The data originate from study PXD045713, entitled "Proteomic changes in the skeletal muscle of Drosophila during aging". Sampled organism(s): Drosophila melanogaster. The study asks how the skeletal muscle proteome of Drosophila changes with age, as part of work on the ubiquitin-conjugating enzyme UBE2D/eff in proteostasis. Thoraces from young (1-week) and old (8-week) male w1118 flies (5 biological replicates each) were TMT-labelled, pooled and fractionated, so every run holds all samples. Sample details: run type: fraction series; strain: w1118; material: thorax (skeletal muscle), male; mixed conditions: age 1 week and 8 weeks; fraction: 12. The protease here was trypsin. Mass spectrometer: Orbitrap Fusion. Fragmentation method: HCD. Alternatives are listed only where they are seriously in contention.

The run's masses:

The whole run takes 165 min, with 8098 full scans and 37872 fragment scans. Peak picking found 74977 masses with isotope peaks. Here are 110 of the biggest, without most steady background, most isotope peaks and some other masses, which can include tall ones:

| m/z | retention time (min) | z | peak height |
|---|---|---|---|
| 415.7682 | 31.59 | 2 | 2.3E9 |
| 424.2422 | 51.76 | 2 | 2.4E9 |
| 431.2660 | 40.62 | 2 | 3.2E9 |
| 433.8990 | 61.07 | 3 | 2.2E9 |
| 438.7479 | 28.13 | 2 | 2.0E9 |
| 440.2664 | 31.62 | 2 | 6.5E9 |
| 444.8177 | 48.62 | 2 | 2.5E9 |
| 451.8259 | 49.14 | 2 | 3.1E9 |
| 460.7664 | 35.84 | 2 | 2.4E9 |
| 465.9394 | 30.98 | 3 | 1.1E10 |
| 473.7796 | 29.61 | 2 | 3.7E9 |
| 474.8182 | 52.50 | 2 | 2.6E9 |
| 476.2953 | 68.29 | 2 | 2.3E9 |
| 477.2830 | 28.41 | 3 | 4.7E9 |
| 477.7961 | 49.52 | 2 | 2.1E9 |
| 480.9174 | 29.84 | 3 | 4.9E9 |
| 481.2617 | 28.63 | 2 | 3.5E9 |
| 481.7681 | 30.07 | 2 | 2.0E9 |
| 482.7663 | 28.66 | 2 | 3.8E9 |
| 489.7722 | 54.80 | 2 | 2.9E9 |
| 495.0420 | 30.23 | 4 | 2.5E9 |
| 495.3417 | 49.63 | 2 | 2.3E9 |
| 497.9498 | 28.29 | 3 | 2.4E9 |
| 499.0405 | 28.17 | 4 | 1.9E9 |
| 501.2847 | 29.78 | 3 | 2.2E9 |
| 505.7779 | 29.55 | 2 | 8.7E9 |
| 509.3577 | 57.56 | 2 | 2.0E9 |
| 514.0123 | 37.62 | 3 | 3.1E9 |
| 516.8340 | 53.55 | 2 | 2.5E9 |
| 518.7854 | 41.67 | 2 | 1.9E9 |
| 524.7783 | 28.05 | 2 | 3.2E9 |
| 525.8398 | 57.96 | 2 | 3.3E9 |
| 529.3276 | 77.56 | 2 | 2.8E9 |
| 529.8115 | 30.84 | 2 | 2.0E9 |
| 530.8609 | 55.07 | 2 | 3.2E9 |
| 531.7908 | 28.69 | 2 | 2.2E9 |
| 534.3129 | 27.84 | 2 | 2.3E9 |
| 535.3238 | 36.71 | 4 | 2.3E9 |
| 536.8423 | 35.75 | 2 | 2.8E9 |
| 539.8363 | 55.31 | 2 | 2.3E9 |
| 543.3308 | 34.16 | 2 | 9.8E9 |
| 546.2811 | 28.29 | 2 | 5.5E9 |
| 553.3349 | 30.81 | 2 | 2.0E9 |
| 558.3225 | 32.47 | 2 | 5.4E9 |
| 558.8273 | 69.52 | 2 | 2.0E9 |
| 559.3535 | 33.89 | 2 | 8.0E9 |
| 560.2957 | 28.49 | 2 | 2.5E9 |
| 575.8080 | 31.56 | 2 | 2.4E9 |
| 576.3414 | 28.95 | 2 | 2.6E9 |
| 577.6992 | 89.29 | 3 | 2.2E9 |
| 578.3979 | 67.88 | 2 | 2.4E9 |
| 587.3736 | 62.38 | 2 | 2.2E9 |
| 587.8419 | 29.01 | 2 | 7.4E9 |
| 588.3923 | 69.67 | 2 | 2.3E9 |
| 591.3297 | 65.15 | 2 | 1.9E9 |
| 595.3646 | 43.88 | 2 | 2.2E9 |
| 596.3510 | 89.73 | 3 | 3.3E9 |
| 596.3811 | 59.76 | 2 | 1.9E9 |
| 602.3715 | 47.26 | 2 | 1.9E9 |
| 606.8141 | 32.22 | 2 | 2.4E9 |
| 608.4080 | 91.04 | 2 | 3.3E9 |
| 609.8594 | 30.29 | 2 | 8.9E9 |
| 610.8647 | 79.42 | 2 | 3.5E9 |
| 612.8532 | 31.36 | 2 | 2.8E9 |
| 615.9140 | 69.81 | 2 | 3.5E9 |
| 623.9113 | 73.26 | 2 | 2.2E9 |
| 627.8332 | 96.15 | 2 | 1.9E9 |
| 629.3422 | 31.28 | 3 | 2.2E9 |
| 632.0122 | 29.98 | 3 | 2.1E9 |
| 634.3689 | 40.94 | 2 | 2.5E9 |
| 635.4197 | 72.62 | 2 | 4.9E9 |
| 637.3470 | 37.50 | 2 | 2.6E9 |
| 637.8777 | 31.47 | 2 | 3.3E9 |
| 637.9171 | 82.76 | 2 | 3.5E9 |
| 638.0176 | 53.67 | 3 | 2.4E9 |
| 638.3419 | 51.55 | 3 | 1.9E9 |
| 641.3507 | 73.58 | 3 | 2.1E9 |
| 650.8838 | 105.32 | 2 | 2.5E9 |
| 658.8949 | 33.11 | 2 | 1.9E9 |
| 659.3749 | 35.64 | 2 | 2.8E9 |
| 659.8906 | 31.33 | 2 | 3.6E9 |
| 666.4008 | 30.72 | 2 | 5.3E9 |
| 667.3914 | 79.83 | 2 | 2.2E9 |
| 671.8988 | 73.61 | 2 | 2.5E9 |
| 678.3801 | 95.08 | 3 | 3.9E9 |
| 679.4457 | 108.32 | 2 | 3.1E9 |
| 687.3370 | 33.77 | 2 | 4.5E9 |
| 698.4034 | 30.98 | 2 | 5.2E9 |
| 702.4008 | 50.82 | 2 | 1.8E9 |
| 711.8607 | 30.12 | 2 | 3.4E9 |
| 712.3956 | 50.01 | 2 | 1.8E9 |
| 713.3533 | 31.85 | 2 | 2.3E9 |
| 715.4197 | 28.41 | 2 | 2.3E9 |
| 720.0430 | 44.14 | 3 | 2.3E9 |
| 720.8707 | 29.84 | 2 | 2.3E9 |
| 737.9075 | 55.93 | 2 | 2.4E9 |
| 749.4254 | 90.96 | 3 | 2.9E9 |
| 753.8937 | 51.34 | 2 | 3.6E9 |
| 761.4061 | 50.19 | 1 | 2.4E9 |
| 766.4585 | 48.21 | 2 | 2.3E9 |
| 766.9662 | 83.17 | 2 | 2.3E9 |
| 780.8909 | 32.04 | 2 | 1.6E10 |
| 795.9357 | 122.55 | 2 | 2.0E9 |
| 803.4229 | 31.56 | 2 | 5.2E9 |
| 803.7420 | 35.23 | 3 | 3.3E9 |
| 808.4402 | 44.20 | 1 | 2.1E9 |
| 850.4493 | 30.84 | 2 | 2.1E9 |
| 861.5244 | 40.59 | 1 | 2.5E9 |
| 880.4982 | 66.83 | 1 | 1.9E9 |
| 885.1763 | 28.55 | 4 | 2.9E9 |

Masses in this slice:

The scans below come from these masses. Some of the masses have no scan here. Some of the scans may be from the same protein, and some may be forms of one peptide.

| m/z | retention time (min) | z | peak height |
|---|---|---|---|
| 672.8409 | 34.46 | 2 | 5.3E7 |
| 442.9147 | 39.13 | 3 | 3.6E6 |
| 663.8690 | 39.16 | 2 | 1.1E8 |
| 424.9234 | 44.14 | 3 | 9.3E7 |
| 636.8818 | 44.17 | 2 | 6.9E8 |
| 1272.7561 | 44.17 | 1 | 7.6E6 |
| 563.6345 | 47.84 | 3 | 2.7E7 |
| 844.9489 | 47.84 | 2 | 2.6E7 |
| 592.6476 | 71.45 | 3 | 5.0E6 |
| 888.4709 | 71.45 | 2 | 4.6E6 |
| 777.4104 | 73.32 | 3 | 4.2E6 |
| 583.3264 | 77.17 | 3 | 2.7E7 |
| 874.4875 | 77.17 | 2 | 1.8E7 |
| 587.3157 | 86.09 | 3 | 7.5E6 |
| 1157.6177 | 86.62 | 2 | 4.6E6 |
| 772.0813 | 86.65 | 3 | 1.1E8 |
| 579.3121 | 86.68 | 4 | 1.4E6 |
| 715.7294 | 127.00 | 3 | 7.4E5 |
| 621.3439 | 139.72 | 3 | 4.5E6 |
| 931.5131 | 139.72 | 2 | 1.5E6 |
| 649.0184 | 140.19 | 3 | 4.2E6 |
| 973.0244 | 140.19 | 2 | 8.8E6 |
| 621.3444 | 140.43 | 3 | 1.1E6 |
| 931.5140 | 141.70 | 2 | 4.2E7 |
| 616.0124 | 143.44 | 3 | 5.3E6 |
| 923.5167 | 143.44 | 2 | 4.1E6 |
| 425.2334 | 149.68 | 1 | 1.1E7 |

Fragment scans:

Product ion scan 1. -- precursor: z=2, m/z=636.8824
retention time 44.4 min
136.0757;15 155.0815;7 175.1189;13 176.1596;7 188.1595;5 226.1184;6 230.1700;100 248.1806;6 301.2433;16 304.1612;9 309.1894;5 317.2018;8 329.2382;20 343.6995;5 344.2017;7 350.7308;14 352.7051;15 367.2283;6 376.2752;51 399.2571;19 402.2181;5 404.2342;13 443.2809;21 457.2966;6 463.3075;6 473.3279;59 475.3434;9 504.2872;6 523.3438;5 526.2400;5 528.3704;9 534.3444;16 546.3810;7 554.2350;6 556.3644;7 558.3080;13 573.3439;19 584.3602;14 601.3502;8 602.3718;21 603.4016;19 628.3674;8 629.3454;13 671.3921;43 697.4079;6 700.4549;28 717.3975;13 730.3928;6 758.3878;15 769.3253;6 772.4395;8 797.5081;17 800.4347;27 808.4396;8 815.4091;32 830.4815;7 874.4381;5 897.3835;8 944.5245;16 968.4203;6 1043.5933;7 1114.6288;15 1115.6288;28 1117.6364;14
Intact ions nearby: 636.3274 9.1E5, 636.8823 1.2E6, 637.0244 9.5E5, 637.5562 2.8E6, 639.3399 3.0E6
Candidate: [+229.1629]-VNIDEPK[+229.1629]
Conf.: 99%
Peak identities: 376.2752 y1 | 473.3279 y2 | 602.3718 y3 | 717.3975 y4 | 830.4815 y5 | 944.5245 y6 | 329.2382 b1 | 443.2809 b2 | 556.3644 b3 | 671.3921 b4 | 800.4347 b5 | 584.3602 y3-H2O | 301.2433 a1 | 528.3704 a3 | 772.4395 a5 | 628.3674 precursor-NH3++ | 230.1700 whole tag

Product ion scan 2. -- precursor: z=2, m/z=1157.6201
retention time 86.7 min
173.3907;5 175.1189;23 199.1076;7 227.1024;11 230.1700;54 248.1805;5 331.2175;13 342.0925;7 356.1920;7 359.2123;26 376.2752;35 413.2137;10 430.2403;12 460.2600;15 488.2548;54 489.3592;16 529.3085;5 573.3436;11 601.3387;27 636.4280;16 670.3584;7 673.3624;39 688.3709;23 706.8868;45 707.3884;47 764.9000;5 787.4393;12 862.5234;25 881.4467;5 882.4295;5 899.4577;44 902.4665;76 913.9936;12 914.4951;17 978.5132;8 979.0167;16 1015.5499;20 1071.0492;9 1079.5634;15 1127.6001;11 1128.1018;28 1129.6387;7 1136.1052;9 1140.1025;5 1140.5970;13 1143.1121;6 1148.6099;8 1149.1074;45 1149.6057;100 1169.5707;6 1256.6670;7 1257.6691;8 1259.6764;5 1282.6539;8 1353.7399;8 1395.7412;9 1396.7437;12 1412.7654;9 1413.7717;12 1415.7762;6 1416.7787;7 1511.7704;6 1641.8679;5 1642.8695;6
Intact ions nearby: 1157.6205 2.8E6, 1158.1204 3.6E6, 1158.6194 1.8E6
Candidate: [+229.1629]-EEISVDILMRPEGSVGPTR
Conf.: 99%
Peak identities: 175.1189 y1 | 430.2403 y4 | 529.3085 y5 | 673.3624 y7 | 899.4577 y9 | 1412.7654 y13 | 706.8868 y13++ | 913.9936 y17++ | 978.5132 y18++ | 359.2123 b1 | 488.2548 b2 | 601.3387 b3 | 688.3709 b4 | 787.4393 b5 | 902.4665 b6 | 1015.5499 b7 | 1259.6764 b9 | 1415.7762 b10 | 1641.8679 b12 | 356.1920 y3-NH3 | 413.2137 y4-NH3 | 881.4467 y9-H2O | 882.4295 y9-NH3 | 1169.5707 y11-NH3 | 1282.6539 y12-NH3 | 1395.7412 y13-NH3 | 670.3584 b4-H2O | 331.2175 a1 | 460.2600 a2 | 573.3436 a3 | 1148.6099 precursor-H2O++ | 1149.1074 precursor-NH3++ | 199.1076 internal PT | 227.1024 internal PE | 230.1700 whole tag | 707.3884 y13++ iso1 | 914.4951 y17++ iso1 | 979.0167 y18++ iso1 | 1149.6057 precursor-NH3++ iso1 | 1396.7437 y13-NH3 iso1 | 1413.7717 y13 iso1 | 1416.7787 b10 iso1 | 1642.8695 b12 iso1

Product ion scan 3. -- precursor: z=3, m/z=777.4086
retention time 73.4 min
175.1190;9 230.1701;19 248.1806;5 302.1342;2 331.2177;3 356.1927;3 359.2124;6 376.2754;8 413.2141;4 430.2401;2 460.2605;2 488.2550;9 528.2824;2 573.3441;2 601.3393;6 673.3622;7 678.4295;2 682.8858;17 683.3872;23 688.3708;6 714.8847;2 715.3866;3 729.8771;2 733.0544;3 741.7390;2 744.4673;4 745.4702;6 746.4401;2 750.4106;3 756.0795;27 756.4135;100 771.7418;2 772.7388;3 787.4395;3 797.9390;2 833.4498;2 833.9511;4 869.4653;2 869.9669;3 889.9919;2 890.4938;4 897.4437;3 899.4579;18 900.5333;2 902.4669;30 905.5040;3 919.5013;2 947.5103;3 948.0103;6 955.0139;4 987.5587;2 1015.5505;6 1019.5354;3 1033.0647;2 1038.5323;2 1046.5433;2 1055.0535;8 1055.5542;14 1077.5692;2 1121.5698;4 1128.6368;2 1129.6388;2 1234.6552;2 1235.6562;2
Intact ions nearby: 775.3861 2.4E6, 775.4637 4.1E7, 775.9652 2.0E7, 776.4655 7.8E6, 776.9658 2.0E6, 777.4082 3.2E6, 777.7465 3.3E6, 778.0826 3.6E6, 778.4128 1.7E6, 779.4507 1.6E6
Compared with scan 2, the neutral mass is about 15.98 Da heavier. The peaks in common include that scan's b4, b5, b6, b7, y1, y4, y7 and y9. Shifted by that mass, divided by the ion's charge: that scan's y13++ to 714.8847.
Candidate: [+229.1629]-EEISVDILM[+15.9949]RPEGSVGPTR
Conf.: 99%
Peak identities: 175.1190 y1 | 430.2401 y4 | 673.3622 y7 | 899.4579 y9 | 1055.5542 y10 | 528.2824 y10++ | 714.8847 y13++ | 359.2124 b1 | 488.2550 b2 | 601.3393 b3 | 688.3708 b4 | 787.4395 b5 | 902.4669 b6 | 1015.5505 b7 | 1128.6368 b8 | 356.1927 y3-NH3 | 413.2141 y4-NH3 | 1038.5323 y10-NH3 | 682.8858 y13-CH4SO++ | 331.2177 a1 | 460.2605 a2 | 573.3441 a3 | 987.5587 a7 | 756.0795 precursor-CH4SO+++ | 771.7418 precursor-NH3+++ | 302.1342 internal SVD | 230.1701 whole tag | 683.3872 y13-CH4SO++ iso1 | 715.3866 y13++ iso1 | 1129.6388 b8 iso1

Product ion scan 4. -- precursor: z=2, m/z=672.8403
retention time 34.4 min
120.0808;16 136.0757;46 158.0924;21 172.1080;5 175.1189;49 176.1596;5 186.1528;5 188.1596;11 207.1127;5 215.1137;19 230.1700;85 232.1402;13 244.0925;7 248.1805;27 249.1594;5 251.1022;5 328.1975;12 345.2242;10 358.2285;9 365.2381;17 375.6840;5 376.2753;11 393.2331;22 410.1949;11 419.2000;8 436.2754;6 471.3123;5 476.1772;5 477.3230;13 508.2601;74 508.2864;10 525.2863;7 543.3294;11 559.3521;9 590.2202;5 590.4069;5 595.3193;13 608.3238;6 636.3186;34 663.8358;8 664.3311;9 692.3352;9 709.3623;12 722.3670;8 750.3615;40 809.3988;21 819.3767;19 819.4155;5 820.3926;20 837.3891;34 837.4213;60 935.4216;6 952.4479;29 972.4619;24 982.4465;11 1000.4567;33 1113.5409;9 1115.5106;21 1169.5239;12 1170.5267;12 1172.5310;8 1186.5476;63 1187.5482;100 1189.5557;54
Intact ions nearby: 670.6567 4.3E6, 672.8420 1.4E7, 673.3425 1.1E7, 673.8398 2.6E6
Candidate: [+229.1629]-YDQNSYLGR
Conf.: 99%
Peak identities: 175.1189 y1 | 232.1402 y2 | 345.2242 y3 | 508.2864 y4 | 595.3193 y5 | 709.3623 y6 | 837.4213 y7 | 952.4479 y8 | 393.2331 b1 | 508.2601 b2 | 636.3186 b3 | 750.3615 b4 | 837.3891 b5 | 1000.4567 b6 | 1113.5409 b7 | 158.0924 y1-NH3 | 215.1137 y2-NH3 | 328.1975 y3-NH3 | 692.3352 y6-NH3 | 819.4155 y7-H2O | 820.3926 y7-NH3 | 935.4216 y8-NH3 | 819.3767 b5-H2O | 982.4465 b6-H2O | 365.2381 a1 | 608.3238 a3 | 722.3670 a4 | 809.3988 a5 | 972.4619 a6 | 663.8358 precursor-H2O++ | 664.3311 precursor-NH3++ | 244.0925 internal DQ | 251.1022 internal SY | 136.0757 imm(Y) | 230.1700 whole tag

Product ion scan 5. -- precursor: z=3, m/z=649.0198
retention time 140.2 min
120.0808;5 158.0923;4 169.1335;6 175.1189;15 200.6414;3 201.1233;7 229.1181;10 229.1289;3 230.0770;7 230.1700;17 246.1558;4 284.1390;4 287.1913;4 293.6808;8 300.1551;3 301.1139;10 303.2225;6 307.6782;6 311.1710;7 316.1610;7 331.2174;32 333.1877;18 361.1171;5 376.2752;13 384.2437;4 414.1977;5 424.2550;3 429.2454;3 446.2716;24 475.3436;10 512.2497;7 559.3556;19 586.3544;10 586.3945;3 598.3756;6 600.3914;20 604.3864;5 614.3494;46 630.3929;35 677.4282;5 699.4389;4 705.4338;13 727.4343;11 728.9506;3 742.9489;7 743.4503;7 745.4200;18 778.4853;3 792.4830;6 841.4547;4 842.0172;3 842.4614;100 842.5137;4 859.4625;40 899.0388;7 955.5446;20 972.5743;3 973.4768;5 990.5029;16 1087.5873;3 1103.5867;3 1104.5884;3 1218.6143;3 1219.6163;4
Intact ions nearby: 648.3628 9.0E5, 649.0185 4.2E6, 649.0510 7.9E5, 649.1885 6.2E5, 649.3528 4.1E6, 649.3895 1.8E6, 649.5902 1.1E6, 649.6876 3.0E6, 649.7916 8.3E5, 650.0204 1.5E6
Candidate: [+229.1629]-TPWLDLMNDALISAR
Conf.: 99%
Peak identities: 175.1189 y1 | 246.1558 y2 | 333.1877 y3 | 446.2716 y4 | 559.3556 y5 | 630.3929 y6 | 745.4200 y7 | 859.4625 y8 | 990.5029 y9 | 1103.5867 y10 | 1218.6143 y11 | 331.2174 b1 | 614.3494 b3 | 727.4343 b4 | 842.4614 b5 | 955.5446 b6 | 158.0923 y1-NH3 | 229.1289 y2-NH3 | 316.1610 y3-NH3 | 429.2454 y4-NH3 | 841.4547 y8-H2O | 973.4768 y9-NH3 | 303.2225 a1 | 586.3544 a3 | 699.4389 a4 | 201.1233 internal IS | 229.1181 internal LD | 230.0770 internal ND | 284.1390 internal PW | 300.1551 internal DAL | 301.1139 internal NDA | 361.1171 internal MND | 414.1977 internal NDAL | 512.2497 internal PWLD | 230.1700 whole tag | 1104.5884 y10 iso1 | 1219.6163 y11 iso1

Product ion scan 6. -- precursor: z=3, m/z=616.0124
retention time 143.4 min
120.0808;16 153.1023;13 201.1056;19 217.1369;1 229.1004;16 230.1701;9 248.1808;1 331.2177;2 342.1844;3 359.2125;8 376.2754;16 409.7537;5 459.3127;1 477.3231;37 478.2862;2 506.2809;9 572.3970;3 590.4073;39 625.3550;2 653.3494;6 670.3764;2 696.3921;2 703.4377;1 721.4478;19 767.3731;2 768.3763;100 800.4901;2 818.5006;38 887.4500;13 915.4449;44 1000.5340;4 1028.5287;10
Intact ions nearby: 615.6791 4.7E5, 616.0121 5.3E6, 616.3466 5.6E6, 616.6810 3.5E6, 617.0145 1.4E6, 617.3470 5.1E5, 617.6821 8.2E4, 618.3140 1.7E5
Candidate: [+229.1629]-EFFDFIPMLTK[+229.1629]
Conf.: 99%
Peak identities: 376.2754 y1 | 477.3231 y2 | 590.4073 y3 | 721.4478 y4 | 818.5006 y5 | 409.7537 y5++ | 359.2125 b1 | 506.2809 b2 | 653.3494 b3 | 768.3763 b4 | 915.4449 b5 | 1028.5287 b6 | 459.3127 y2-H2O | 572.3970 y3-H2O | 703.4377 y4-H2O | 800.4901 y5-H2O | 331.2177 a1 | 478.2862 a2 | 625.3550 a3 | 887.4500 a5 | 1000.5340 a6 | 201.1056 internal PM-CO | 229.1004 internal PM | 342.1844 internal IPM | 120.0808 imm(F) | 230.1701 whole tag

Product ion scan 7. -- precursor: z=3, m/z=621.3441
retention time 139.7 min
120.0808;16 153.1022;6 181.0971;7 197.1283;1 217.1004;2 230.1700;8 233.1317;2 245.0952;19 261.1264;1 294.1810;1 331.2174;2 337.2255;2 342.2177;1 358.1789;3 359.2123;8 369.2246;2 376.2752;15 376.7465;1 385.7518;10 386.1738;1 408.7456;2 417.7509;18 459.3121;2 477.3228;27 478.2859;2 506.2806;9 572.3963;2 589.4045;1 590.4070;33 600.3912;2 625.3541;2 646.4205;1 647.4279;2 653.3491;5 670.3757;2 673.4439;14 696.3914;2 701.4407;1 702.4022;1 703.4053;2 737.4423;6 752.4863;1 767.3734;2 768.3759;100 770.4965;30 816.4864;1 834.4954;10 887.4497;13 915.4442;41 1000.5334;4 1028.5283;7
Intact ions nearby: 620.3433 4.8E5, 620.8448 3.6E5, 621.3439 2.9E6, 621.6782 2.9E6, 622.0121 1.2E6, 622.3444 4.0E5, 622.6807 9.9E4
Relative to scan 6, the neutral mass is about 16.00 Da heavier. The peaks in common include that scan's b2, b3, b4, b5, b6, y1, y2 and y3. Shifted by that mass, divided by the ion's charge: scan 6's y4 to 737.4423, y5 to 834.4954, y5++ to 417.7509.
Candidate: [+229.1629]-EFFDFIPM[+15.9949]LTK[+229.1629]
Conf.: 99%
Peak identities: 376.2752 y1 | 477.3228 y2 | 590.4070 y3 | 737.4423 y4 | 369.2246 y4++ | 834.4954 y5 | 417.7509 y5++ | 359.2123 b1 | 506.2806 b2 | 653.3491 b3 | 768.3759 b4 | 915.4442 b5 | 1028.5283 b6 | 459.3121 y2-H2O | 572.3963 y3-H2O | 673.4439 y4-CH4SO | 337.2255 y4-CH4SO++ | 770.4965 y5-CH4SO | 816.4864 y5-H2O | 385.7518 y5-CH4SO++ | 408.7456 y5-H2O++ | 331.2174 a1 | 478.2859 a2 | 625.3541 a3 | 887.4497 a5 | 1000.5334 a6 | 217.1004 internal PM[+15.9949]-CO | 233.1317 internal M[+15.9949]L-CO | 245.0952 internal PM[+15.9949] | 261.1264 internal M[+15.9949]L | 358.1789 internal IPM[+15.9949] | 120.0808 imm(F) | 230.1700 whole tag

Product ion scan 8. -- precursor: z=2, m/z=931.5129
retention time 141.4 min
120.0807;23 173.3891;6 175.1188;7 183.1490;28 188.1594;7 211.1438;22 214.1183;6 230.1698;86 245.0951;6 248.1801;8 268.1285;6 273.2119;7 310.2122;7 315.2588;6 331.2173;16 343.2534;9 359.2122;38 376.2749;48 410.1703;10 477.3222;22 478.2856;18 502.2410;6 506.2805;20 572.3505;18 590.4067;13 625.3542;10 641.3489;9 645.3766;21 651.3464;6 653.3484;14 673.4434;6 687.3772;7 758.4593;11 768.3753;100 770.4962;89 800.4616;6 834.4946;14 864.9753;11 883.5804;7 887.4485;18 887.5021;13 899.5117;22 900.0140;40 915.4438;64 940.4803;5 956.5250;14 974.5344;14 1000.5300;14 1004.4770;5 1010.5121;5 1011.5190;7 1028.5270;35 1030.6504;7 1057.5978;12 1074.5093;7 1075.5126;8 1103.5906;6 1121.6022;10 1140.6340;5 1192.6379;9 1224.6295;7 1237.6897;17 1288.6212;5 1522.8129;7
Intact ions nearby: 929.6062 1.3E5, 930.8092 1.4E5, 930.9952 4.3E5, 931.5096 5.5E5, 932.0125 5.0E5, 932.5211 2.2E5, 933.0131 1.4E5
Same neutral mass as scan 7, in a different charge state, but 2 min later. The peaks in common include scan 7's b3, b4, b5, b6, y1, y2, y3 and y5.
Candidate: [+229.1629]-EFFDFIPM[+15.9949]LTK[+229.1629]
Conf.: 99%
Peak identities: 376.2749 y1 | 477.3222 y2 | 590.4067 y3 | 834.4946 y5 | 359.2122 b1 | 506.2805 b2 | 653.3484 b3 | 768.3753 b4 | 915.4438 b5 | 1028.5270 b6 | 673.4434 y4-CH4SO | 770.4962 y5-CH4SO | 883.5804 y6-CH4SO | 1030.6504 y7-CH4SO | 1192.6379 y8-NH3 | 1010.5121 b6-H2O | 331.2173 a1 | 478.2856 a2 | 625.3542 a3 | 887.4485 a5 | 1000.5300 a6 | 899.5117 precursor-CH4SO++ | 183.1490 internal IP-CO | 211.1438 internal IP | 245.0951 internal PM[+15.9949] | 410.1703 internal FFD | 120.0807 imm(F) | 230.1698 whole tag | 900.0140 precursor-CH4SO++ iso1

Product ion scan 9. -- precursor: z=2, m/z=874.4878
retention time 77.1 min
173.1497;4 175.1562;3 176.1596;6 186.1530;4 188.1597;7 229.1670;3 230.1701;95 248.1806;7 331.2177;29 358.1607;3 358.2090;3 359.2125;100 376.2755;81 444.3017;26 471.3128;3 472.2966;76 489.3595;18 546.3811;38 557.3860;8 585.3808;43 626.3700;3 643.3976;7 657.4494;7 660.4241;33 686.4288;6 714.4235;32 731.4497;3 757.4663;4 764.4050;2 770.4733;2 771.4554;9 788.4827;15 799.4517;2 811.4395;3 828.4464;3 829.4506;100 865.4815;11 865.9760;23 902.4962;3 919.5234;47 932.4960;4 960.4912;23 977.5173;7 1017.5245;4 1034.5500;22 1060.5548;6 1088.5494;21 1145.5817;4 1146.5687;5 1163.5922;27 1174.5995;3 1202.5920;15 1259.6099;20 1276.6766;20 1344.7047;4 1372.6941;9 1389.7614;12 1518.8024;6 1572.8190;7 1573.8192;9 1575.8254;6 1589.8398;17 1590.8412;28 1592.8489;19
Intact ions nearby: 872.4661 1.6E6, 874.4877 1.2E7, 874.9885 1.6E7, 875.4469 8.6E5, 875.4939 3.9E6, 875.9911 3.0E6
Candidate: [+229.1629]-EIIEDMQNGIK[+229.1629]
Conf.: 99%
Peak identities: 376.2755 y1 | 489.3595 y2 | 546.3811 y3 | 660.4241 y4 | 788.4827 y5 | 919.5234 y6 | 1034.5500 y7 | 1163.5922 y8 | 1276.6766 y9 | 1389.7614 y10 | 359.2125 b1 | 472.2966 b2 | 585.3808 b3 | 714.4235 b4 | 829.4506 b5 | 960.4912 b6 | 1088.5494 b7 | 1202.5920 b8 | 1259.6099 b9 | 1372.6941 b10 | 643.3976 y4-NH3 | 771.4554 y5-NH3 | 902.4962 y6-NH3 | 1017.5245 y7-NH3 | 1145.5817 y8-H2O | 1146.5687 y8-NH3 | 811.4395 b5-H2O | 331.2177 a1 | 444.3017 a2 | 557.3860 a3 | 686.4288 a4 | 932.4960 a6 | 1060.5548 a7 | 1174.5995 a8 | 1344.7047 a10 | 865.4815 precursor-H2O++ | 865.9760 precursor-NH3++ | 358.1607 internal IED | 230.1701 whole tag

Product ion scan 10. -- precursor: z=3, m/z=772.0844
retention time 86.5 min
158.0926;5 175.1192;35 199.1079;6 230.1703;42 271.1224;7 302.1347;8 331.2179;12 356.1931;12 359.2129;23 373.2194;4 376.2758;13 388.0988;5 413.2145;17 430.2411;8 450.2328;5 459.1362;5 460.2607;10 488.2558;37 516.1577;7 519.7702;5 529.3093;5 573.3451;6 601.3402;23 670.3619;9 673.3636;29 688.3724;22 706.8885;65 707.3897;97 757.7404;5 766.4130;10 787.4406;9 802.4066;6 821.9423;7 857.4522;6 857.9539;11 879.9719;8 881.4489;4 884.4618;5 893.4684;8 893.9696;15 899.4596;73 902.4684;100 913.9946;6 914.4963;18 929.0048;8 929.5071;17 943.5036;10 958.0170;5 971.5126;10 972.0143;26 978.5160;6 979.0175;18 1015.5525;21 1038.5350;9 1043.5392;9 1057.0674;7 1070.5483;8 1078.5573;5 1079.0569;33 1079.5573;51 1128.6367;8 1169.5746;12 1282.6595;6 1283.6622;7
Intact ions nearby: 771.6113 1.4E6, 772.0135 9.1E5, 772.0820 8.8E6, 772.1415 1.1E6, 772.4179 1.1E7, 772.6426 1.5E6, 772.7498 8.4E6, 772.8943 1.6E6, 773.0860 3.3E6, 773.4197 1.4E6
Same neutral mass as scan 2, in a different charge state and at about the same time. Recurring here: that scan's y1, y4, y5, y7, y9, y13++, y17++ and y18++.
Candidate: [+229.1629]-EEISVDILMRPEGSVGPTR
Conf.: 99%
Peak identities: 175.1192 y1 | 373.2194 y3 | 430.2411 y4 | 529.3093 y5 | 673.3636 y7 | 802.4066 y8 | 899.4596 y9 | 450.2328 y9++ | 706.8885 y13++ | 857.4522 y16++ | 913.9946 y17++ | 978.5160 y18++ | 359.2129 b1 | 488.2558 b2 | 601.3402 b3 | 688.3724 b4 | 787.4406 b5 | 902.4684 b6 | 1015.5525 b7 | 1128.6367 b8 | 893.4684 b14++ | 971.5126 b16++ | 158.0926 y1-NH3 | 356.1931 y3-NH3 | 413.2145 y4-NH3 | 881.4489 y9-H2O | 1038.5350 y10-NH3 | 519.7702 y10-NH3++ | 1169.5746 y11-NH3 | 1282.6595 y12-NH3 | 670.3619 b4-H2O | 884.4618 b6-H2O | 331.2179 a1 | 460.2607 a2 | 573.3451 a3 | 766.4130 precursor-NH3+++ | 199.1079 internal PT | 302.1347 internal SVD | 230.1703 whole tag | 707.3897 y13++ iso1 | 857.9539 y16++ iso1 | 893.9696 b14++ iso1 | 1283.6622 y12-NH3 iso1

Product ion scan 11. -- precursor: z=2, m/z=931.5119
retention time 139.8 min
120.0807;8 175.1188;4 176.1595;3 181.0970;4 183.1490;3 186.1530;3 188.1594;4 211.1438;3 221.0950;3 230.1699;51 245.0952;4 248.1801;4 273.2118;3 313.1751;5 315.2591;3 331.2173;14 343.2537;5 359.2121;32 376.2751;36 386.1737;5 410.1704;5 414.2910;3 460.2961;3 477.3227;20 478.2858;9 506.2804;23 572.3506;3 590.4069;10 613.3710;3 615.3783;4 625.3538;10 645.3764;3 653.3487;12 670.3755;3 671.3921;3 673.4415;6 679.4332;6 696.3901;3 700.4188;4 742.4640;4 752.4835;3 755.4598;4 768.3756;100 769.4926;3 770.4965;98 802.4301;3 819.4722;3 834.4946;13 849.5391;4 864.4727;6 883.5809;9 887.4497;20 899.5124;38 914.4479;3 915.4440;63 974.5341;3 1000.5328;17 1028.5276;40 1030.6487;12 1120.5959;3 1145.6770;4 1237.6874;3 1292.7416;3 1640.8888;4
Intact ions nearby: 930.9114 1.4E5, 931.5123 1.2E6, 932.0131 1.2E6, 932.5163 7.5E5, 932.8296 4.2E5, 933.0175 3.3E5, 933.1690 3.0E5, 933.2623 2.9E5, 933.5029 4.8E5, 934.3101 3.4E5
The same neutral mass as scan 7, in a different charge state and at about the same time. Recurring here: that scan's b3, b4, b5, b6, y1, y2, y3 and y5.
Candidate: [+229.1629]-EFFDFIPM[+15.9949]LTK[+229.1629]
Conf.: 99%
Peak identities: 376.2751 y1 | 477.3227 y2 | 590.4069 y3 | 834.4946 y5 | 359.2121 b1 | 506.2804 b2 | 653.3487 b3 | 768.3756 b4 | 915.4440 b5 | 1028.5276 b6 | 460.2961 y2-NH3 | 673.4415 y4-CH4SO | 770.4965 y5-CH4SO | 883.5809 y6-CH4SO | 1030.6487 y7-CH4SO | 1145.6770 y8-CH4SO | 1292.7416 y9-CH4SO | 331.2173 a1 | 478.2858 a2 | 625.3538 a3 | 887.4497 a5 | 1000.5328 a6 | 899.5124 precursor-CH4SO++ | 183.1490 internal IP-CO | 211.1438 internal IP | 245.0952 internal PM[+15.9949] | 410.1704 internal FFD | 120.0807 imm(F) | 230.1699 whole tag

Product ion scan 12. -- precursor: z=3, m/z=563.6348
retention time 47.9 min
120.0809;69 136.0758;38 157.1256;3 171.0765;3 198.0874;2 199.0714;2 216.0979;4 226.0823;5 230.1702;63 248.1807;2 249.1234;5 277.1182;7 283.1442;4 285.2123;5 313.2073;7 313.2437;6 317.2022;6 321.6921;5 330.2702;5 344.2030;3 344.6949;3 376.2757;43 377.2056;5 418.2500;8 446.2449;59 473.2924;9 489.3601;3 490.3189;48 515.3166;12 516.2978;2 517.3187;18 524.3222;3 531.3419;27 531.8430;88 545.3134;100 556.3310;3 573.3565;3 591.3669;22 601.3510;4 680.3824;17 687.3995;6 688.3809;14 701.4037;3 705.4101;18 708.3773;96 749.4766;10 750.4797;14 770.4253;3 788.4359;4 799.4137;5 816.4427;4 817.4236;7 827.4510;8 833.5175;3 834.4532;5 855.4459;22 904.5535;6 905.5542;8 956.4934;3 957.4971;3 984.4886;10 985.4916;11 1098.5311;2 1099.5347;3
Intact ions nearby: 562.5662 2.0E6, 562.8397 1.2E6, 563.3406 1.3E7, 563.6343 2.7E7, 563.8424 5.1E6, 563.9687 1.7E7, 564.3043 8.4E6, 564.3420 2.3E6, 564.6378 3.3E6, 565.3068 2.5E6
Candidate: [+229.1629]-SEVYFENTNK[+229.1629]
Conf.: 99%
Peak identities: 376.2757 y1 | 490.3189 y2 | 591.3669 y3 | 705.4101 y4 | 834.4532 y5 | 317.2022 b1 | 446.2449 b2 | 545.3134 b3 | 708.3773 b4 | 855.4459 b5 | 984.4886 b6 | 1098.5311 b7 | 473.2924 y2-NH3 | 573.3565 y3-H2O | 687.3995 y4-H2O | 688.3809 y4-NH3 | 344.2030 y4-H2O++ | 344.6949 y4-NH3++ | 816.4427 y5-H2O | 817.4236 y5-NH3 | 418.2500 a2 | 517.3187 a3 | 680.3824 a4 | 827.4510 a5 | 956.4934 a6 | 198.0874 internal NT-H2O | 216.0979 internal NT | 249.1234 internal FE-CO | 277.1182 internal FE | 120.0809 imm(F) | 136.0758 imm(Y) | 230.1702 whole tag | 985.4916 b6 iso1 | 1099.5347 b7 iso1

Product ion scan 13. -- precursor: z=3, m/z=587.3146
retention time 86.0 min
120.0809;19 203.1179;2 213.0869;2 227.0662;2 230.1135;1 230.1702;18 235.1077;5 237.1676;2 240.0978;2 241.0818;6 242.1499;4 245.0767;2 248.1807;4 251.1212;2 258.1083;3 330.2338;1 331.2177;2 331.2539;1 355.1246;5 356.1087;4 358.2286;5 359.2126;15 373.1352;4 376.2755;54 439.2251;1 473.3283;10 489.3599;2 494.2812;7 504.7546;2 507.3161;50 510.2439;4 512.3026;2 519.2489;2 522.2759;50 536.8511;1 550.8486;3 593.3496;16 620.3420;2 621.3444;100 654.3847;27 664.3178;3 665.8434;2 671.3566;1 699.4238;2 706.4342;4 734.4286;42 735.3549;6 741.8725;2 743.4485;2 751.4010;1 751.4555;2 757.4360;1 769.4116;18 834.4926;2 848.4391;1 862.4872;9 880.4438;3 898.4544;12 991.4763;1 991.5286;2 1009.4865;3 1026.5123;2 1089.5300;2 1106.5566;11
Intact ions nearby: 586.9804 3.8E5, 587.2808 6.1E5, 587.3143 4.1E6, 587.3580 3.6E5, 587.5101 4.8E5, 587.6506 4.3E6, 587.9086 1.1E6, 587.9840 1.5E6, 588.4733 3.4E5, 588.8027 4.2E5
Candidate: [+229.1629]-EYVIQEDFMK[+229.1629]
Conf.: 99%
Peak identities: 376.2755 y1 | 507.3161 y2 | 654.3847 y3 | 769.4116 y4 | 898.4544 y5 | 1026.5123 y6 | 359.2126 b1 | 522.2759 b2 | 621.3444 b3 | 734.4286 b4 | 862.4872 b5 | 991.5286 b6 | 1106.5566 b7 | 751.4010 y4-H2O | 880.4438 y5-H2O | 1009.4865 y6-NH3 | 504.7546 y6-H2O++ | 1089.5300 b7-NH3 | 331.2177 a1 | 494.2812 a2 | 593.3496 a3 | 706.4342 a4 | 834.4926 a5 | 227.0662 internal ED-H2O | 230.1135 internal QE-CO | 240.0978 internal QE-H2O | 242.1499 internal IQ | 245.0767 internal ED | 258.1083 internal QE | 355.1246 internal QED-H2O | 373.1352 internal QED | 120.0809 imm(F) | 230.1702 whole tag

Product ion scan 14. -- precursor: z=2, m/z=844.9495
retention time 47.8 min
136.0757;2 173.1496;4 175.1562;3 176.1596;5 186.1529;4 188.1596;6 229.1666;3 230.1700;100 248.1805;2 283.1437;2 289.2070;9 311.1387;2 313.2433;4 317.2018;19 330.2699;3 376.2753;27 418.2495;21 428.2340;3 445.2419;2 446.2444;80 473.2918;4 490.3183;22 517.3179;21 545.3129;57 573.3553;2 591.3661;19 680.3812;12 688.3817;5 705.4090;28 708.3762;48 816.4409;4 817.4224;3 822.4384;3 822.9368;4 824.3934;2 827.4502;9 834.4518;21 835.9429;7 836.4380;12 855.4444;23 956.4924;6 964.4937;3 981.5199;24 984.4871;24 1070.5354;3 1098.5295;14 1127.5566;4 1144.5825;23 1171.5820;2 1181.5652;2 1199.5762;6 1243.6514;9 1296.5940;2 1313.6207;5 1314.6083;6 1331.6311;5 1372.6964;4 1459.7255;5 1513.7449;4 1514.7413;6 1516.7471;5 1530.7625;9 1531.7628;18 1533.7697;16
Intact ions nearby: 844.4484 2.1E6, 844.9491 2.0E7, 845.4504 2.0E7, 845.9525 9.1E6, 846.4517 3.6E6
The same neutral mass as scan 12, at another charge and at about the same time. Recurring here: scan 12's b5, b6, b7, y1, y2, y3, y4 and y5.
Candidate: [+229.1629]-SEVYFENTNK[+229.1629]
Conf.: 99%
Peak identities: 376.2753 y1 | 490.3183 y2 | 591.3661 y3 | 705.4090 y4 | 834.4518 y5 | 981.5199 y6 | 1144.5825 y7 | 1243.6514 y8 | 1372.6964 y9 | 317.2018 b1 | 446.2444 b2 | 545.3129 b3 | 708.3762 b4 | 855.4444 b5 | 984.4871 b6 | 1098.5295 b7 | 1199.5762 b8 | 1313.6207 b9 | 473.2918 y2-NH3 | 573.3553 y3-H2O | 688.3817 y4-NH3 | 816.4409 y5-H2O | 817.4224 y5-NH3 | 964.4937 y6-NH3 | 1127.5566 y7-NH3 | 428.2340 b2-H2O | 1181.5652 b8-H2O | 1296.5940 b9-NH3 | 289.2070 a1 | 418.2495 a2 | 517.3179 a3 | 680.3812 a4 | 827.4502 a5 | 956.4924 a6 | 1070.5354 a7 | 1171.5820 a8 | 835.9429 precursor-H2O++ | 836.4380 precursor-NH3++ | 283.1437 internal YF-CO | 311.1387 internal YF | 136.0757 imm(Y) | 230.1700 whole tag

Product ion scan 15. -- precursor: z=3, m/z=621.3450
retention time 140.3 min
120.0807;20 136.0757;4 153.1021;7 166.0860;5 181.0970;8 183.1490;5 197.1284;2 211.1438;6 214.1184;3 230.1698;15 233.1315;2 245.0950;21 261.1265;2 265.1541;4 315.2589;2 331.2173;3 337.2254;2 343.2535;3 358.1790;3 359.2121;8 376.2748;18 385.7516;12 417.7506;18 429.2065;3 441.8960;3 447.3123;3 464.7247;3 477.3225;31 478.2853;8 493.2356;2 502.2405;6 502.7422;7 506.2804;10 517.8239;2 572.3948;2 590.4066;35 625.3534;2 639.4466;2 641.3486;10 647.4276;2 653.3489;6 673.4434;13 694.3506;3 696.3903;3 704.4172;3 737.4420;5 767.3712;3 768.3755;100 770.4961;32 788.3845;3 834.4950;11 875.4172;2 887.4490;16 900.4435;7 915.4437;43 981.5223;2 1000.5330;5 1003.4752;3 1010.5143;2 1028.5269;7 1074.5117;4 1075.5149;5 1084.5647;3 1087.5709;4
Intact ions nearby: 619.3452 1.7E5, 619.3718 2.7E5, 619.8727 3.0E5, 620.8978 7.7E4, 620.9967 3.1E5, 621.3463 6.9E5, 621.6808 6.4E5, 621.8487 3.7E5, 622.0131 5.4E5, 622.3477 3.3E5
The same neutral mass as scan 8, at another charge. Shared peaks include scan 8's b3, b4, b5, b6, y1, y2, y3 and y5.
Candidate: [+229.1629]-EFFDFIPM[+15.9949]LTK[+229.1629]
Conf.: 99%
Peak identities: 376.2748 y1 | 477.3225 y2 | 590.4066 y3 | 737.4420 y4 | 834.4950 y5 | 417.7506 y5++ | 359.2121 b1 | 506.2804 b2 | 653.3489 b3 | 768.3755 b4 | 915.4437 b5 | 1028.5269 b6 | 572.3948 y3-H2O | 673.4434 y4-CH4SO | 770.4961 y5-CH4SO | 385.7516 y5-CH4SO++ | 1010.5143 b6-H2O | 331.2173 a1 | 478.2853 a2 | 625.3534 a3 | 887.4490 a5 | 1000.5330 a6 | 183.1490 internal IP-CO | 211.1438 internal IP | 233.1315 internal M[+15.9949]L-CO | 245.0950 internal PM[+15.9949] | 261.1265 internal M[+15.9949]L | 358.1790 internal IPM[+15.9949] | 120.0807 imm(F) | 230.1698 whole tag

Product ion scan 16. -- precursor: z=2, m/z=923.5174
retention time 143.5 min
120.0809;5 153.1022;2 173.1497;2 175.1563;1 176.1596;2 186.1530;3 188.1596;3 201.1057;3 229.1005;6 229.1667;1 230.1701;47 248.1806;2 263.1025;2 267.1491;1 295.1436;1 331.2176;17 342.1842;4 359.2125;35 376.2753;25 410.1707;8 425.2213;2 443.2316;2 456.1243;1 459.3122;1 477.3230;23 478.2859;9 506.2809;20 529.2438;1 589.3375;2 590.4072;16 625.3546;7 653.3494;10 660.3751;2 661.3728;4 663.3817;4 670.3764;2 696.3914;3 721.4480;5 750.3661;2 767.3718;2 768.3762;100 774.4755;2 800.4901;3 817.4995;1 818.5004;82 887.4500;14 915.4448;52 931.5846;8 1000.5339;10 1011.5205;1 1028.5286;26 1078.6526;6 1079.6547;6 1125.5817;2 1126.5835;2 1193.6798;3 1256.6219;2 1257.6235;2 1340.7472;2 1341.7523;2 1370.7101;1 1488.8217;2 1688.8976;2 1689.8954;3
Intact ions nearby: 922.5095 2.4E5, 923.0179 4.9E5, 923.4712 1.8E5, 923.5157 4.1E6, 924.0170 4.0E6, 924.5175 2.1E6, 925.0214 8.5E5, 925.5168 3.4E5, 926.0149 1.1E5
Same neutral mass as scan 6, at another charge and at about the same time. Shared peaks include that scan's b4, b5, b6, y1, y2, y3, y4 and y5.
Candidate: [+229.1629]-EFFDFIPMLTK[+229.1629]
Conf.: 99%
Peak identities: 376.2753 y1 | 477.3230 y2 | 590.4072 y3 | 721.4480 y4 | 818.5004 y5 | 931.5846 y6 | 1078.6526 y7 | 1193.6798 y8 | 1340.7472 y9 | 359.2125 b1 | 506.2809 b2 | 653.3494 b3 | 768.3762 b4 | 915.4448 b5 | 1028.5286 b6 | 1125.5817 b7 | 1256.6219 b8 | 459.3122 y2-H2O | 800.4901 y5-H2O | 750.3661 b4-H2O | 331.2176 a1 | 478.2859 a2 | 625.3546 a3 | 887.4500 a5 | 1000.5339 a6 | 201.1057 internal PM-CO | 229.1005 internal PM | 263.1025 internal FD | 267.1491 internal FF-CO | 295.1436 internal FF | 342.1842 internal IPM | 410.1707 internal FFD | 443.2316 internal PMLT | 120.0809 imm(F) | 230.1701 whole tag | 1079.6547 y7 iso1 | 1126.5835 b7 iso1 | 1257.6235 b8 iso1 | 1341.7523 y9 iso1

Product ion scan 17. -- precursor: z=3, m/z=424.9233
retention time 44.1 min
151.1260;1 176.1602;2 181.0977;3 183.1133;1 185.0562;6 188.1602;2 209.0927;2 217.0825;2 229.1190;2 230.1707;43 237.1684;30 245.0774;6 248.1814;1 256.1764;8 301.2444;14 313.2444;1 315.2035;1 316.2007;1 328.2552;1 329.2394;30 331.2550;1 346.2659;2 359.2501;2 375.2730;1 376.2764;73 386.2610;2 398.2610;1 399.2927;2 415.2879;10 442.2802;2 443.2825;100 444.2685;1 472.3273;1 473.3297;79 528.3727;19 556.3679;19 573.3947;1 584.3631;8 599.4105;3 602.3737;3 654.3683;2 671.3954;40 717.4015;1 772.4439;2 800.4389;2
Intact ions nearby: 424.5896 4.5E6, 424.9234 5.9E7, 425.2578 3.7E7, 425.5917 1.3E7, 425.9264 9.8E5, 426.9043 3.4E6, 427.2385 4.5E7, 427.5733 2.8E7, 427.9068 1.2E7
Same neutral mass as scan 1, at another charge and at about the same time. Recurring here: that scan's b2, b3, b4, b5, y1, y2, y3 and y4.
Candidate: [+229.1629]-VNIDEPK[+229.1629]
Conf.: 99%
Peak identities: 376.2764 y1 | 473.3297 y2 | 237.1684 y2++ | 602.3737 y3 | 717.4015 y4 | 329.2394 b1 | 443.2825 b2 | 556.3679 b3 | 671.3954 b4 | 800.4389 b5 | 359.2501 y1-NH3 | 584.3631 y3-H2O | 654.3683 b4-NH3 | 301.2444 a1 | 415.2879 a2 | 528.3727 a3 | 772.4439 a5 | 217.0825 internal DE-CO | 229.1190 internal ID | 245.0774 internal DE | 230.1707 whole tag

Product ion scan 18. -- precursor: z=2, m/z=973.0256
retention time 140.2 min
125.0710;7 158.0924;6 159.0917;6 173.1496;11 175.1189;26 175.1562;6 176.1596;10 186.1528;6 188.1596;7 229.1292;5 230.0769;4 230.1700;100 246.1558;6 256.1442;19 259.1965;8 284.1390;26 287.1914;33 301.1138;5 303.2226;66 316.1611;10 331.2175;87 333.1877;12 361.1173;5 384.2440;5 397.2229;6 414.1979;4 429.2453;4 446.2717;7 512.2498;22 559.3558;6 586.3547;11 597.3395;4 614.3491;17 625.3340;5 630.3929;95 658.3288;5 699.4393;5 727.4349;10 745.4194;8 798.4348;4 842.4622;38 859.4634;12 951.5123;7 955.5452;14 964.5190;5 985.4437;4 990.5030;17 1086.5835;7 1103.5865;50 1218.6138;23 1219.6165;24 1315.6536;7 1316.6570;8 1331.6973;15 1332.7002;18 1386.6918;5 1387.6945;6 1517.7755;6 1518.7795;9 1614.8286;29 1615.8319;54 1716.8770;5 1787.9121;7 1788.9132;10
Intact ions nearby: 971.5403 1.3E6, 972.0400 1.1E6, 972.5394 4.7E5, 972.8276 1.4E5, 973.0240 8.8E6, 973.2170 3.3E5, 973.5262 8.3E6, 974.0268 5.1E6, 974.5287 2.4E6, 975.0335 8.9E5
Same neutral mass as scan 5, at another charge and at about the same time. The peaks in common include that scan's y4, y5, y6, y7, y8, y9, y10 and y11.
Candidate: [+229.1629]-TPWLDLMNDALISAR
Conf.: 99%
Peak identities: 175.1189 y1 | 246.1558 y2 | 333.1877 y3 | 446.2717 y4 | 559.3558 y5 | 630.3929 y6 | 745.4194 y7 | 859.4634 y8 | 990.5030 y9 | 1103.5865 y10 | 1218.6138 y11 | 1331.6973 y12 | 1517.7755 y13 | 1614.8286 y14 | 331.2175 b1 | 614.3491 b3 | 727.4349 b4 | 842.4622 b5 | 955.5452 b6 | 1086.5835 b7 | 1315.6536 b9 | 1386.6918 b10 | 158.0924 y1-NH3 | 229.1292 y2-NH3 | 316.1611 y3-NH3 | 429.2453 y4-NH3 | 303.2226 a1 | 586.3547 a3 | 699.4393 a4 | 964.5190 precursor-NH3++ | 230.0769 internal ND | 256.1442 internal PW-CO | 284.1390 internal PW | 301.1138 internal NDA | 361.1173 internal MND | 397.2229 internal PWL | 414.1979 internal NDAL | 512.2498 internal PWLD | 625.3340 internal PWLDL | 159.0917 imm(W) | 230.1700 whole tag | 1219.6165 y11 iso1 | 1316.6570 b9 iso1 | 1332.7002 y12 iso1 | 1387.6945 b10 iso1 | 1518.7795 y13 iso1 | 1615.8319 y14 iso1

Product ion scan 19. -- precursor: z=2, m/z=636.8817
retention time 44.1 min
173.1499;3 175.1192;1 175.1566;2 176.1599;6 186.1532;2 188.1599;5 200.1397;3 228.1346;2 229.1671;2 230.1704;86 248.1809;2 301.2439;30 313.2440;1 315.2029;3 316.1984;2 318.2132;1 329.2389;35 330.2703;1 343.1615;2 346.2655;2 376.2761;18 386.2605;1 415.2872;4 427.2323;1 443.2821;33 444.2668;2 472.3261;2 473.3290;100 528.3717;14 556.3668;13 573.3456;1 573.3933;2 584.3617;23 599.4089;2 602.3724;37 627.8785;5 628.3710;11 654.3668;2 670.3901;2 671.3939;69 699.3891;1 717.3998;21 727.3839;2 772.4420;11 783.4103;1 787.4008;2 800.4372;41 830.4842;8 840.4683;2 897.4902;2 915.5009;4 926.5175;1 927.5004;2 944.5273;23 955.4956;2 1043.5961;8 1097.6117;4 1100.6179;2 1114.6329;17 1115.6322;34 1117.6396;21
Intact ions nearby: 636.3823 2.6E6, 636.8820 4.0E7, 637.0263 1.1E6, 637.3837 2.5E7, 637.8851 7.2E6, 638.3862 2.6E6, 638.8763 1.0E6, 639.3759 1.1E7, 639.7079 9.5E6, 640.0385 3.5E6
Same neutral mass as scan 17, at another charge and at about the same time. The peaks in common include that scan's b2, b3, b4, b5, y1, y2, y3 and y4.
Candidate: [+229.1629]-VNIDEPK[+229.1629]
Conf.: 99%
Peak identities: 376.2761 y1 | 473.3290 y2 | 602.3724 y3 | 717.3998 y4 | 830.4842 y5 | 944.5273 y6 | 329.2389 b1 | 443.2821 b2 | 556.3668 b3 | 671.3939 b4 | 800.4372 b5 | 897.4902 b6 | 584.3617 y3-H2O | 699.3891 y4-H2O | 926.5175 y6-H2O | 927.5004 y6-NH3 | 654.3668 b4-NH3 | 783.4103 b5-NH3 | 301.2439 a1 | 415.2872 a2 | 528.3717 a3 | 772.4420 a5 | 627.8785 precursor-H2O++ | 628.3710 precursor-NH3++ | 200.1397 internal NI-CO | 228.1346 internal NI | 343.1615 internal NID | 230.1704 whole tag

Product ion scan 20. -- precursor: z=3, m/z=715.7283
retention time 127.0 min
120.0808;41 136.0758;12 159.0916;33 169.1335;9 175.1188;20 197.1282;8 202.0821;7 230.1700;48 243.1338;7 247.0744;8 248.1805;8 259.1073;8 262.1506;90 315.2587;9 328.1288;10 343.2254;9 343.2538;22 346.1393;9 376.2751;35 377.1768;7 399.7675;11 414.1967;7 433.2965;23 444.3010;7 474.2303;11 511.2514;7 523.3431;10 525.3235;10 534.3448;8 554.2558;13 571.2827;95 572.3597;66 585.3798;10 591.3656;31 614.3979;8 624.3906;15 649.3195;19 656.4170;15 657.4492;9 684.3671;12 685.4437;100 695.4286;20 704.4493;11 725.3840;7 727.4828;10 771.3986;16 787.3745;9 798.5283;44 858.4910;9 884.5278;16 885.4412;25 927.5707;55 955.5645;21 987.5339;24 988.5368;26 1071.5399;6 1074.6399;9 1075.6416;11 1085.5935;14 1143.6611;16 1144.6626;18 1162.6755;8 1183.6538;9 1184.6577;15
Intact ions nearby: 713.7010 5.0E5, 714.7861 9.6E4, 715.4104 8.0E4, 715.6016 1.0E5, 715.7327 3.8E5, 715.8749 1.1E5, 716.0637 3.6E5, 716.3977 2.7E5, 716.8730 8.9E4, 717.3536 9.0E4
Candidate: [+229.1629]-ITQIIEFSVNSLPPDSR
Conf.: 99%
Peak identities: 175.1188 y1 | 262.1506 y2 | 377.1768 y3 | 474.2303 y4 | 571.2827 y5 | 684.3671 y6 | 771.3986 y7 | 885.4412 y8 | 1071.5399 y10 | 343.2538 b1 | 444.3010 b2 | 572.3597 b3 | 685.4437 b4 | 798.5283 b5 | 927.5707 b6 | 1074.6399 b7 | 554.2558 y5-NH3 | 1143.6611 b8-H2O | 315.2587 a1 | 657.4492 a4 | 202.0821 internal NS | 243.1338 internal IE | 120.0808 imm(F) | 230.1700 whole tag | 1075.6416 b7 iso1 | 1144.6626 b8-H2O iso1

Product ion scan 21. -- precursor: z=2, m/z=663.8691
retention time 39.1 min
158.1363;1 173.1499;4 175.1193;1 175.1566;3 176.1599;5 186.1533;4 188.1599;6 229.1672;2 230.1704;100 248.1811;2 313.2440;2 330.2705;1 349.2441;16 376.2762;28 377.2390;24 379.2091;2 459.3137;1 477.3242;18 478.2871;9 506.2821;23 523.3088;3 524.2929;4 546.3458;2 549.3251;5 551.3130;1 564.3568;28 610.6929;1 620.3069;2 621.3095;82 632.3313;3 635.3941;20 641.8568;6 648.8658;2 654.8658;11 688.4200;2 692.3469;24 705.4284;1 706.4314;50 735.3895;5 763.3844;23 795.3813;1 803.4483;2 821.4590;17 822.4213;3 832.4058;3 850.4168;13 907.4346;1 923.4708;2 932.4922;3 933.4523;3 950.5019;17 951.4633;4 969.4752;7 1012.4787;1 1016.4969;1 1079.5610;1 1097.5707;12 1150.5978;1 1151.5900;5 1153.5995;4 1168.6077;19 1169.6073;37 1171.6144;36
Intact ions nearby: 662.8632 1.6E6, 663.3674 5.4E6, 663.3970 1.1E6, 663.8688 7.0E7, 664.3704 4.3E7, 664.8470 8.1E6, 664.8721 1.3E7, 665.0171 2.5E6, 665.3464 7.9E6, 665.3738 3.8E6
Candidate: [+229.1629]-FEDAASTK[+229.1629]
Conf.: 99%
Peak identities: 376.2762 y1 | 477.3242 y2 | 564.3568 y3 | 635.3941 y4 | 706.4314 y5 | 821.4590 y6 | 950.5019 y7 | 377.2390 b1 | 506.2821 b2 | 621.3095 b3 | 692.3469 b4 | 763.3844 b5 | 850.4168 b6 | 951.4633 b7 | 459.3137 y2-H2O | 546.3458 y3-H2O | 688.4200 y5-H2O | 803.4483 y6-H2O | 932.4922 y7-H2O | 832.4058 b6-H2O | 933.4523 b7-H2O | 349.2441 a1 | 478.2871 a2 | 735.3895 a5 | 822.4213 a6 | 923.4708 a7 | 654.8658 precursor-H2O++ | 230.1704 whole tag

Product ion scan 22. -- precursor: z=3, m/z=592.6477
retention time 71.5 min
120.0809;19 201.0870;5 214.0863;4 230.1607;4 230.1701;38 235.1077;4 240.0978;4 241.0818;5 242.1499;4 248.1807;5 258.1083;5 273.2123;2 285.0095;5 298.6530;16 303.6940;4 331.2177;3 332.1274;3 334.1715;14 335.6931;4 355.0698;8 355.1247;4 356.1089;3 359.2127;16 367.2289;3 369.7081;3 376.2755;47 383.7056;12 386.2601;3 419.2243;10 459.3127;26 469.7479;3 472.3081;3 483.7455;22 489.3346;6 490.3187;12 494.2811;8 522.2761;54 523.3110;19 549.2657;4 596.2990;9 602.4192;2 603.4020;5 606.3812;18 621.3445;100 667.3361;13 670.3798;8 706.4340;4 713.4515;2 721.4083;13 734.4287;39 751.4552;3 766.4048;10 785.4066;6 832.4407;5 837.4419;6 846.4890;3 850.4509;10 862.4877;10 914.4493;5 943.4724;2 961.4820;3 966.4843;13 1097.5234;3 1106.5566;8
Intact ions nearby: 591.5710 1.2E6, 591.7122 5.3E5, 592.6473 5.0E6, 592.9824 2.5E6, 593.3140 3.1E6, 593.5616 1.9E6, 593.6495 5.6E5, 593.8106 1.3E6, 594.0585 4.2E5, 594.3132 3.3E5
Relative to scan 13, this peptide measures about 16.00 Da heavier. The peaks in common include that scan's b1, b2, b3, b4, b5, b7 and y1. Shifted by that mass: that scan's y2 to 523.3110, y3 to 670.3798, y4 to 785.4066, y5 to 914.4493.
Candidate: [+229.1629]-EYVIQEDFM[+15.9949]K[+229.1629]
Conf.: 99%
Peak identities: 376.2755 y1 | 523.3110 y2 | 670.3798 y3 | 335.6931 y3++ | 785.4066 y4 | 914.4493 y5 | 359.2127 b1 | 522.2761 b2 | 621.3445 b3 | 734.4287 b4 | 862.4877 b5 | 1106.5566 b7 | 459.3127 y2-CH4SO | 606.3812 y3-CH4SO | 303.6940 y3-CH4SO++ | 721.4083 y4-CH4SO | 850.4509 y5-CH4SO | 331.2177 a1 | 494.2811 a2 | 706.4340 a4 | 240.0978 internal QE-H2O | 242.1499 internal IQ | 258.1083 internal QE | 120.0809 imm(F) | 230.1701 whole tag

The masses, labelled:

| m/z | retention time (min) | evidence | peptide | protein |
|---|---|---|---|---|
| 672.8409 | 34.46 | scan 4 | [+229.1629]-YDQNSYLGR | Sfxn1-3 |
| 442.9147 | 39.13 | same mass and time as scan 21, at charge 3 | [+229.1629]-FEDAASTK[+229.1629] | Vps13 |
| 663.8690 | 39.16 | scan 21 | [+229.1629]-FEDAASTK[+229.1629] | Vps13 |
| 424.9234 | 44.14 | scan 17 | [+229.1629]-VNIDEPK[+229.1629] | Sfxn1-3 |
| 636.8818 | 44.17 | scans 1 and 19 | [+229.1629]-VNIDEPK[+229.1629] | Sfxn1-3 |
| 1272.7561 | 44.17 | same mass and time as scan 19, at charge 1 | [+229.1629]-VNIDEPK[+229.1629] | Sfxn1-3 |
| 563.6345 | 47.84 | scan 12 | [+229.1629]-SEVYFENTNK[+229.1629] | Vps13 |
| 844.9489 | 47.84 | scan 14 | [+229.1629]-SEVYFENTNK[+229.1629] | Vps13 |
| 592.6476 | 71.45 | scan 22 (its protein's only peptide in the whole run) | [+229.1629]-EYVIQEDFM[+15.9949]K[+229.1629] | Rpt4-RA (rests on one peptide) |
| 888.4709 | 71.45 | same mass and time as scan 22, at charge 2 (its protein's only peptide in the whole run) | [+229.1629]-EYVIQEDFM[+15.9949]K[+229.1629] | Rpt4-RA (rests on one peptide) |
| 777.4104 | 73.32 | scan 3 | [+229.1629]-EEISVDILM[+15.9949]RPEGSVGPTR | Srlp |
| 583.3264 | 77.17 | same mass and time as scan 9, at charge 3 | [+229.1629]-EIIEDMQNGIK[+229.1629] | Srlp |
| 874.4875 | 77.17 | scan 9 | [+229.1629]-EIIEDMQNGIK[+229.1629] | Srlp |
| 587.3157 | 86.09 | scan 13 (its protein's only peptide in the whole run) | [+229.1629]-EYVIQEDFMK[+229.1629] | Rpt4-RA (rests on one peptide) |
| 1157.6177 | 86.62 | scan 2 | [+229.1629]-EEISVDILMRPEGSVGPTR | Srlp |
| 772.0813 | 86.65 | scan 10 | [+229.1629]-EEISVDILMRPEGSVGPTR | Srlp |
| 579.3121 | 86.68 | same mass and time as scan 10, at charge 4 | [+229.1629]-EEISVDILMRPEGSVGPTR | Srlp |
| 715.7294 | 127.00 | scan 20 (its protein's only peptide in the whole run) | [+229.1629]-ITQIIEFSVNSLPPDSR | GEO08076p1 (Q9VLP2) (rests on one peptide) |
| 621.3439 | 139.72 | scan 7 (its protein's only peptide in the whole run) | [+229.1629]-EFFDFIPM[+15.9949]LTK[+229.1629] | Jheh3 (rests on one peptide) |
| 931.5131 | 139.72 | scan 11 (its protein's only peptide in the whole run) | [+229.1629]-EFFDFIPM[+15.9949]LTK[+229.1629] | Jheh3 (rests on one peptide) |
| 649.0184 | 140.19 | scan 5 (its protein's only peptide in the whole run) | [+229.1629]-TPWLDLMNDALISAR | Nmt (rests on one peptide) |
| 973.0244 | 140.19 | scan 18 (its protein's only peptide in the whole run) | [+229.1629]-TPWLDLMNDALISAR | Nmt (rests on one peptide) |
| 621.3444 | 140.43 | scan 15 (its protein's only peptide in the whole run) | [+229.1629]-EFFDFIPM[+15.9949]LTK[+229.1629] | Jheh3 (rests on one peptide) |
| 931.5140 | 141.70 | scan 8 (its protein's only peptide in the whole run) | [+229.1629]-EFFDFIPM[+15.9949]LTK[+229.1629] | Jheh3 (rests on one peptide) |
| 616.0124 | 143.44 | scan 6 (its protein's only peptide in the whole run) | [+229.1629]-EFFDFIPMLTK[+229.1629] | Jheh3 (rests on one peptide) |
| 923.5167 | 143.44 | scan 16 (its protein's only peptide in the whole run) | [+229.1629]-EFFDFIPMLTK[+229.1629] | Jheh3 (rests on one peptide) |
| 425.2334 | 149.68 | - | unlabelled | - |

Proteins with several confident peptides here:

- Scans 1, 4, 17 and 19: 2 peptides of Sideroflexin-1-3 (Sfxn1-3, Q9VN13). These scans cover residues 7-22 of its 321 residues.
- Scans 2, 3, 9 and 10: 2 peptides of LP03547p (Srlp, Q9VG69). These scans cover residues 119-137 and 282-292 of its 378 residues.
- Scans 12, 14 and 21: 2 peptides of Intermembrane lipid transfer protein Vps13 (Vps13, A1Z713). These scans cover residues 621-628 and 2195-2204 of its 3321 residues.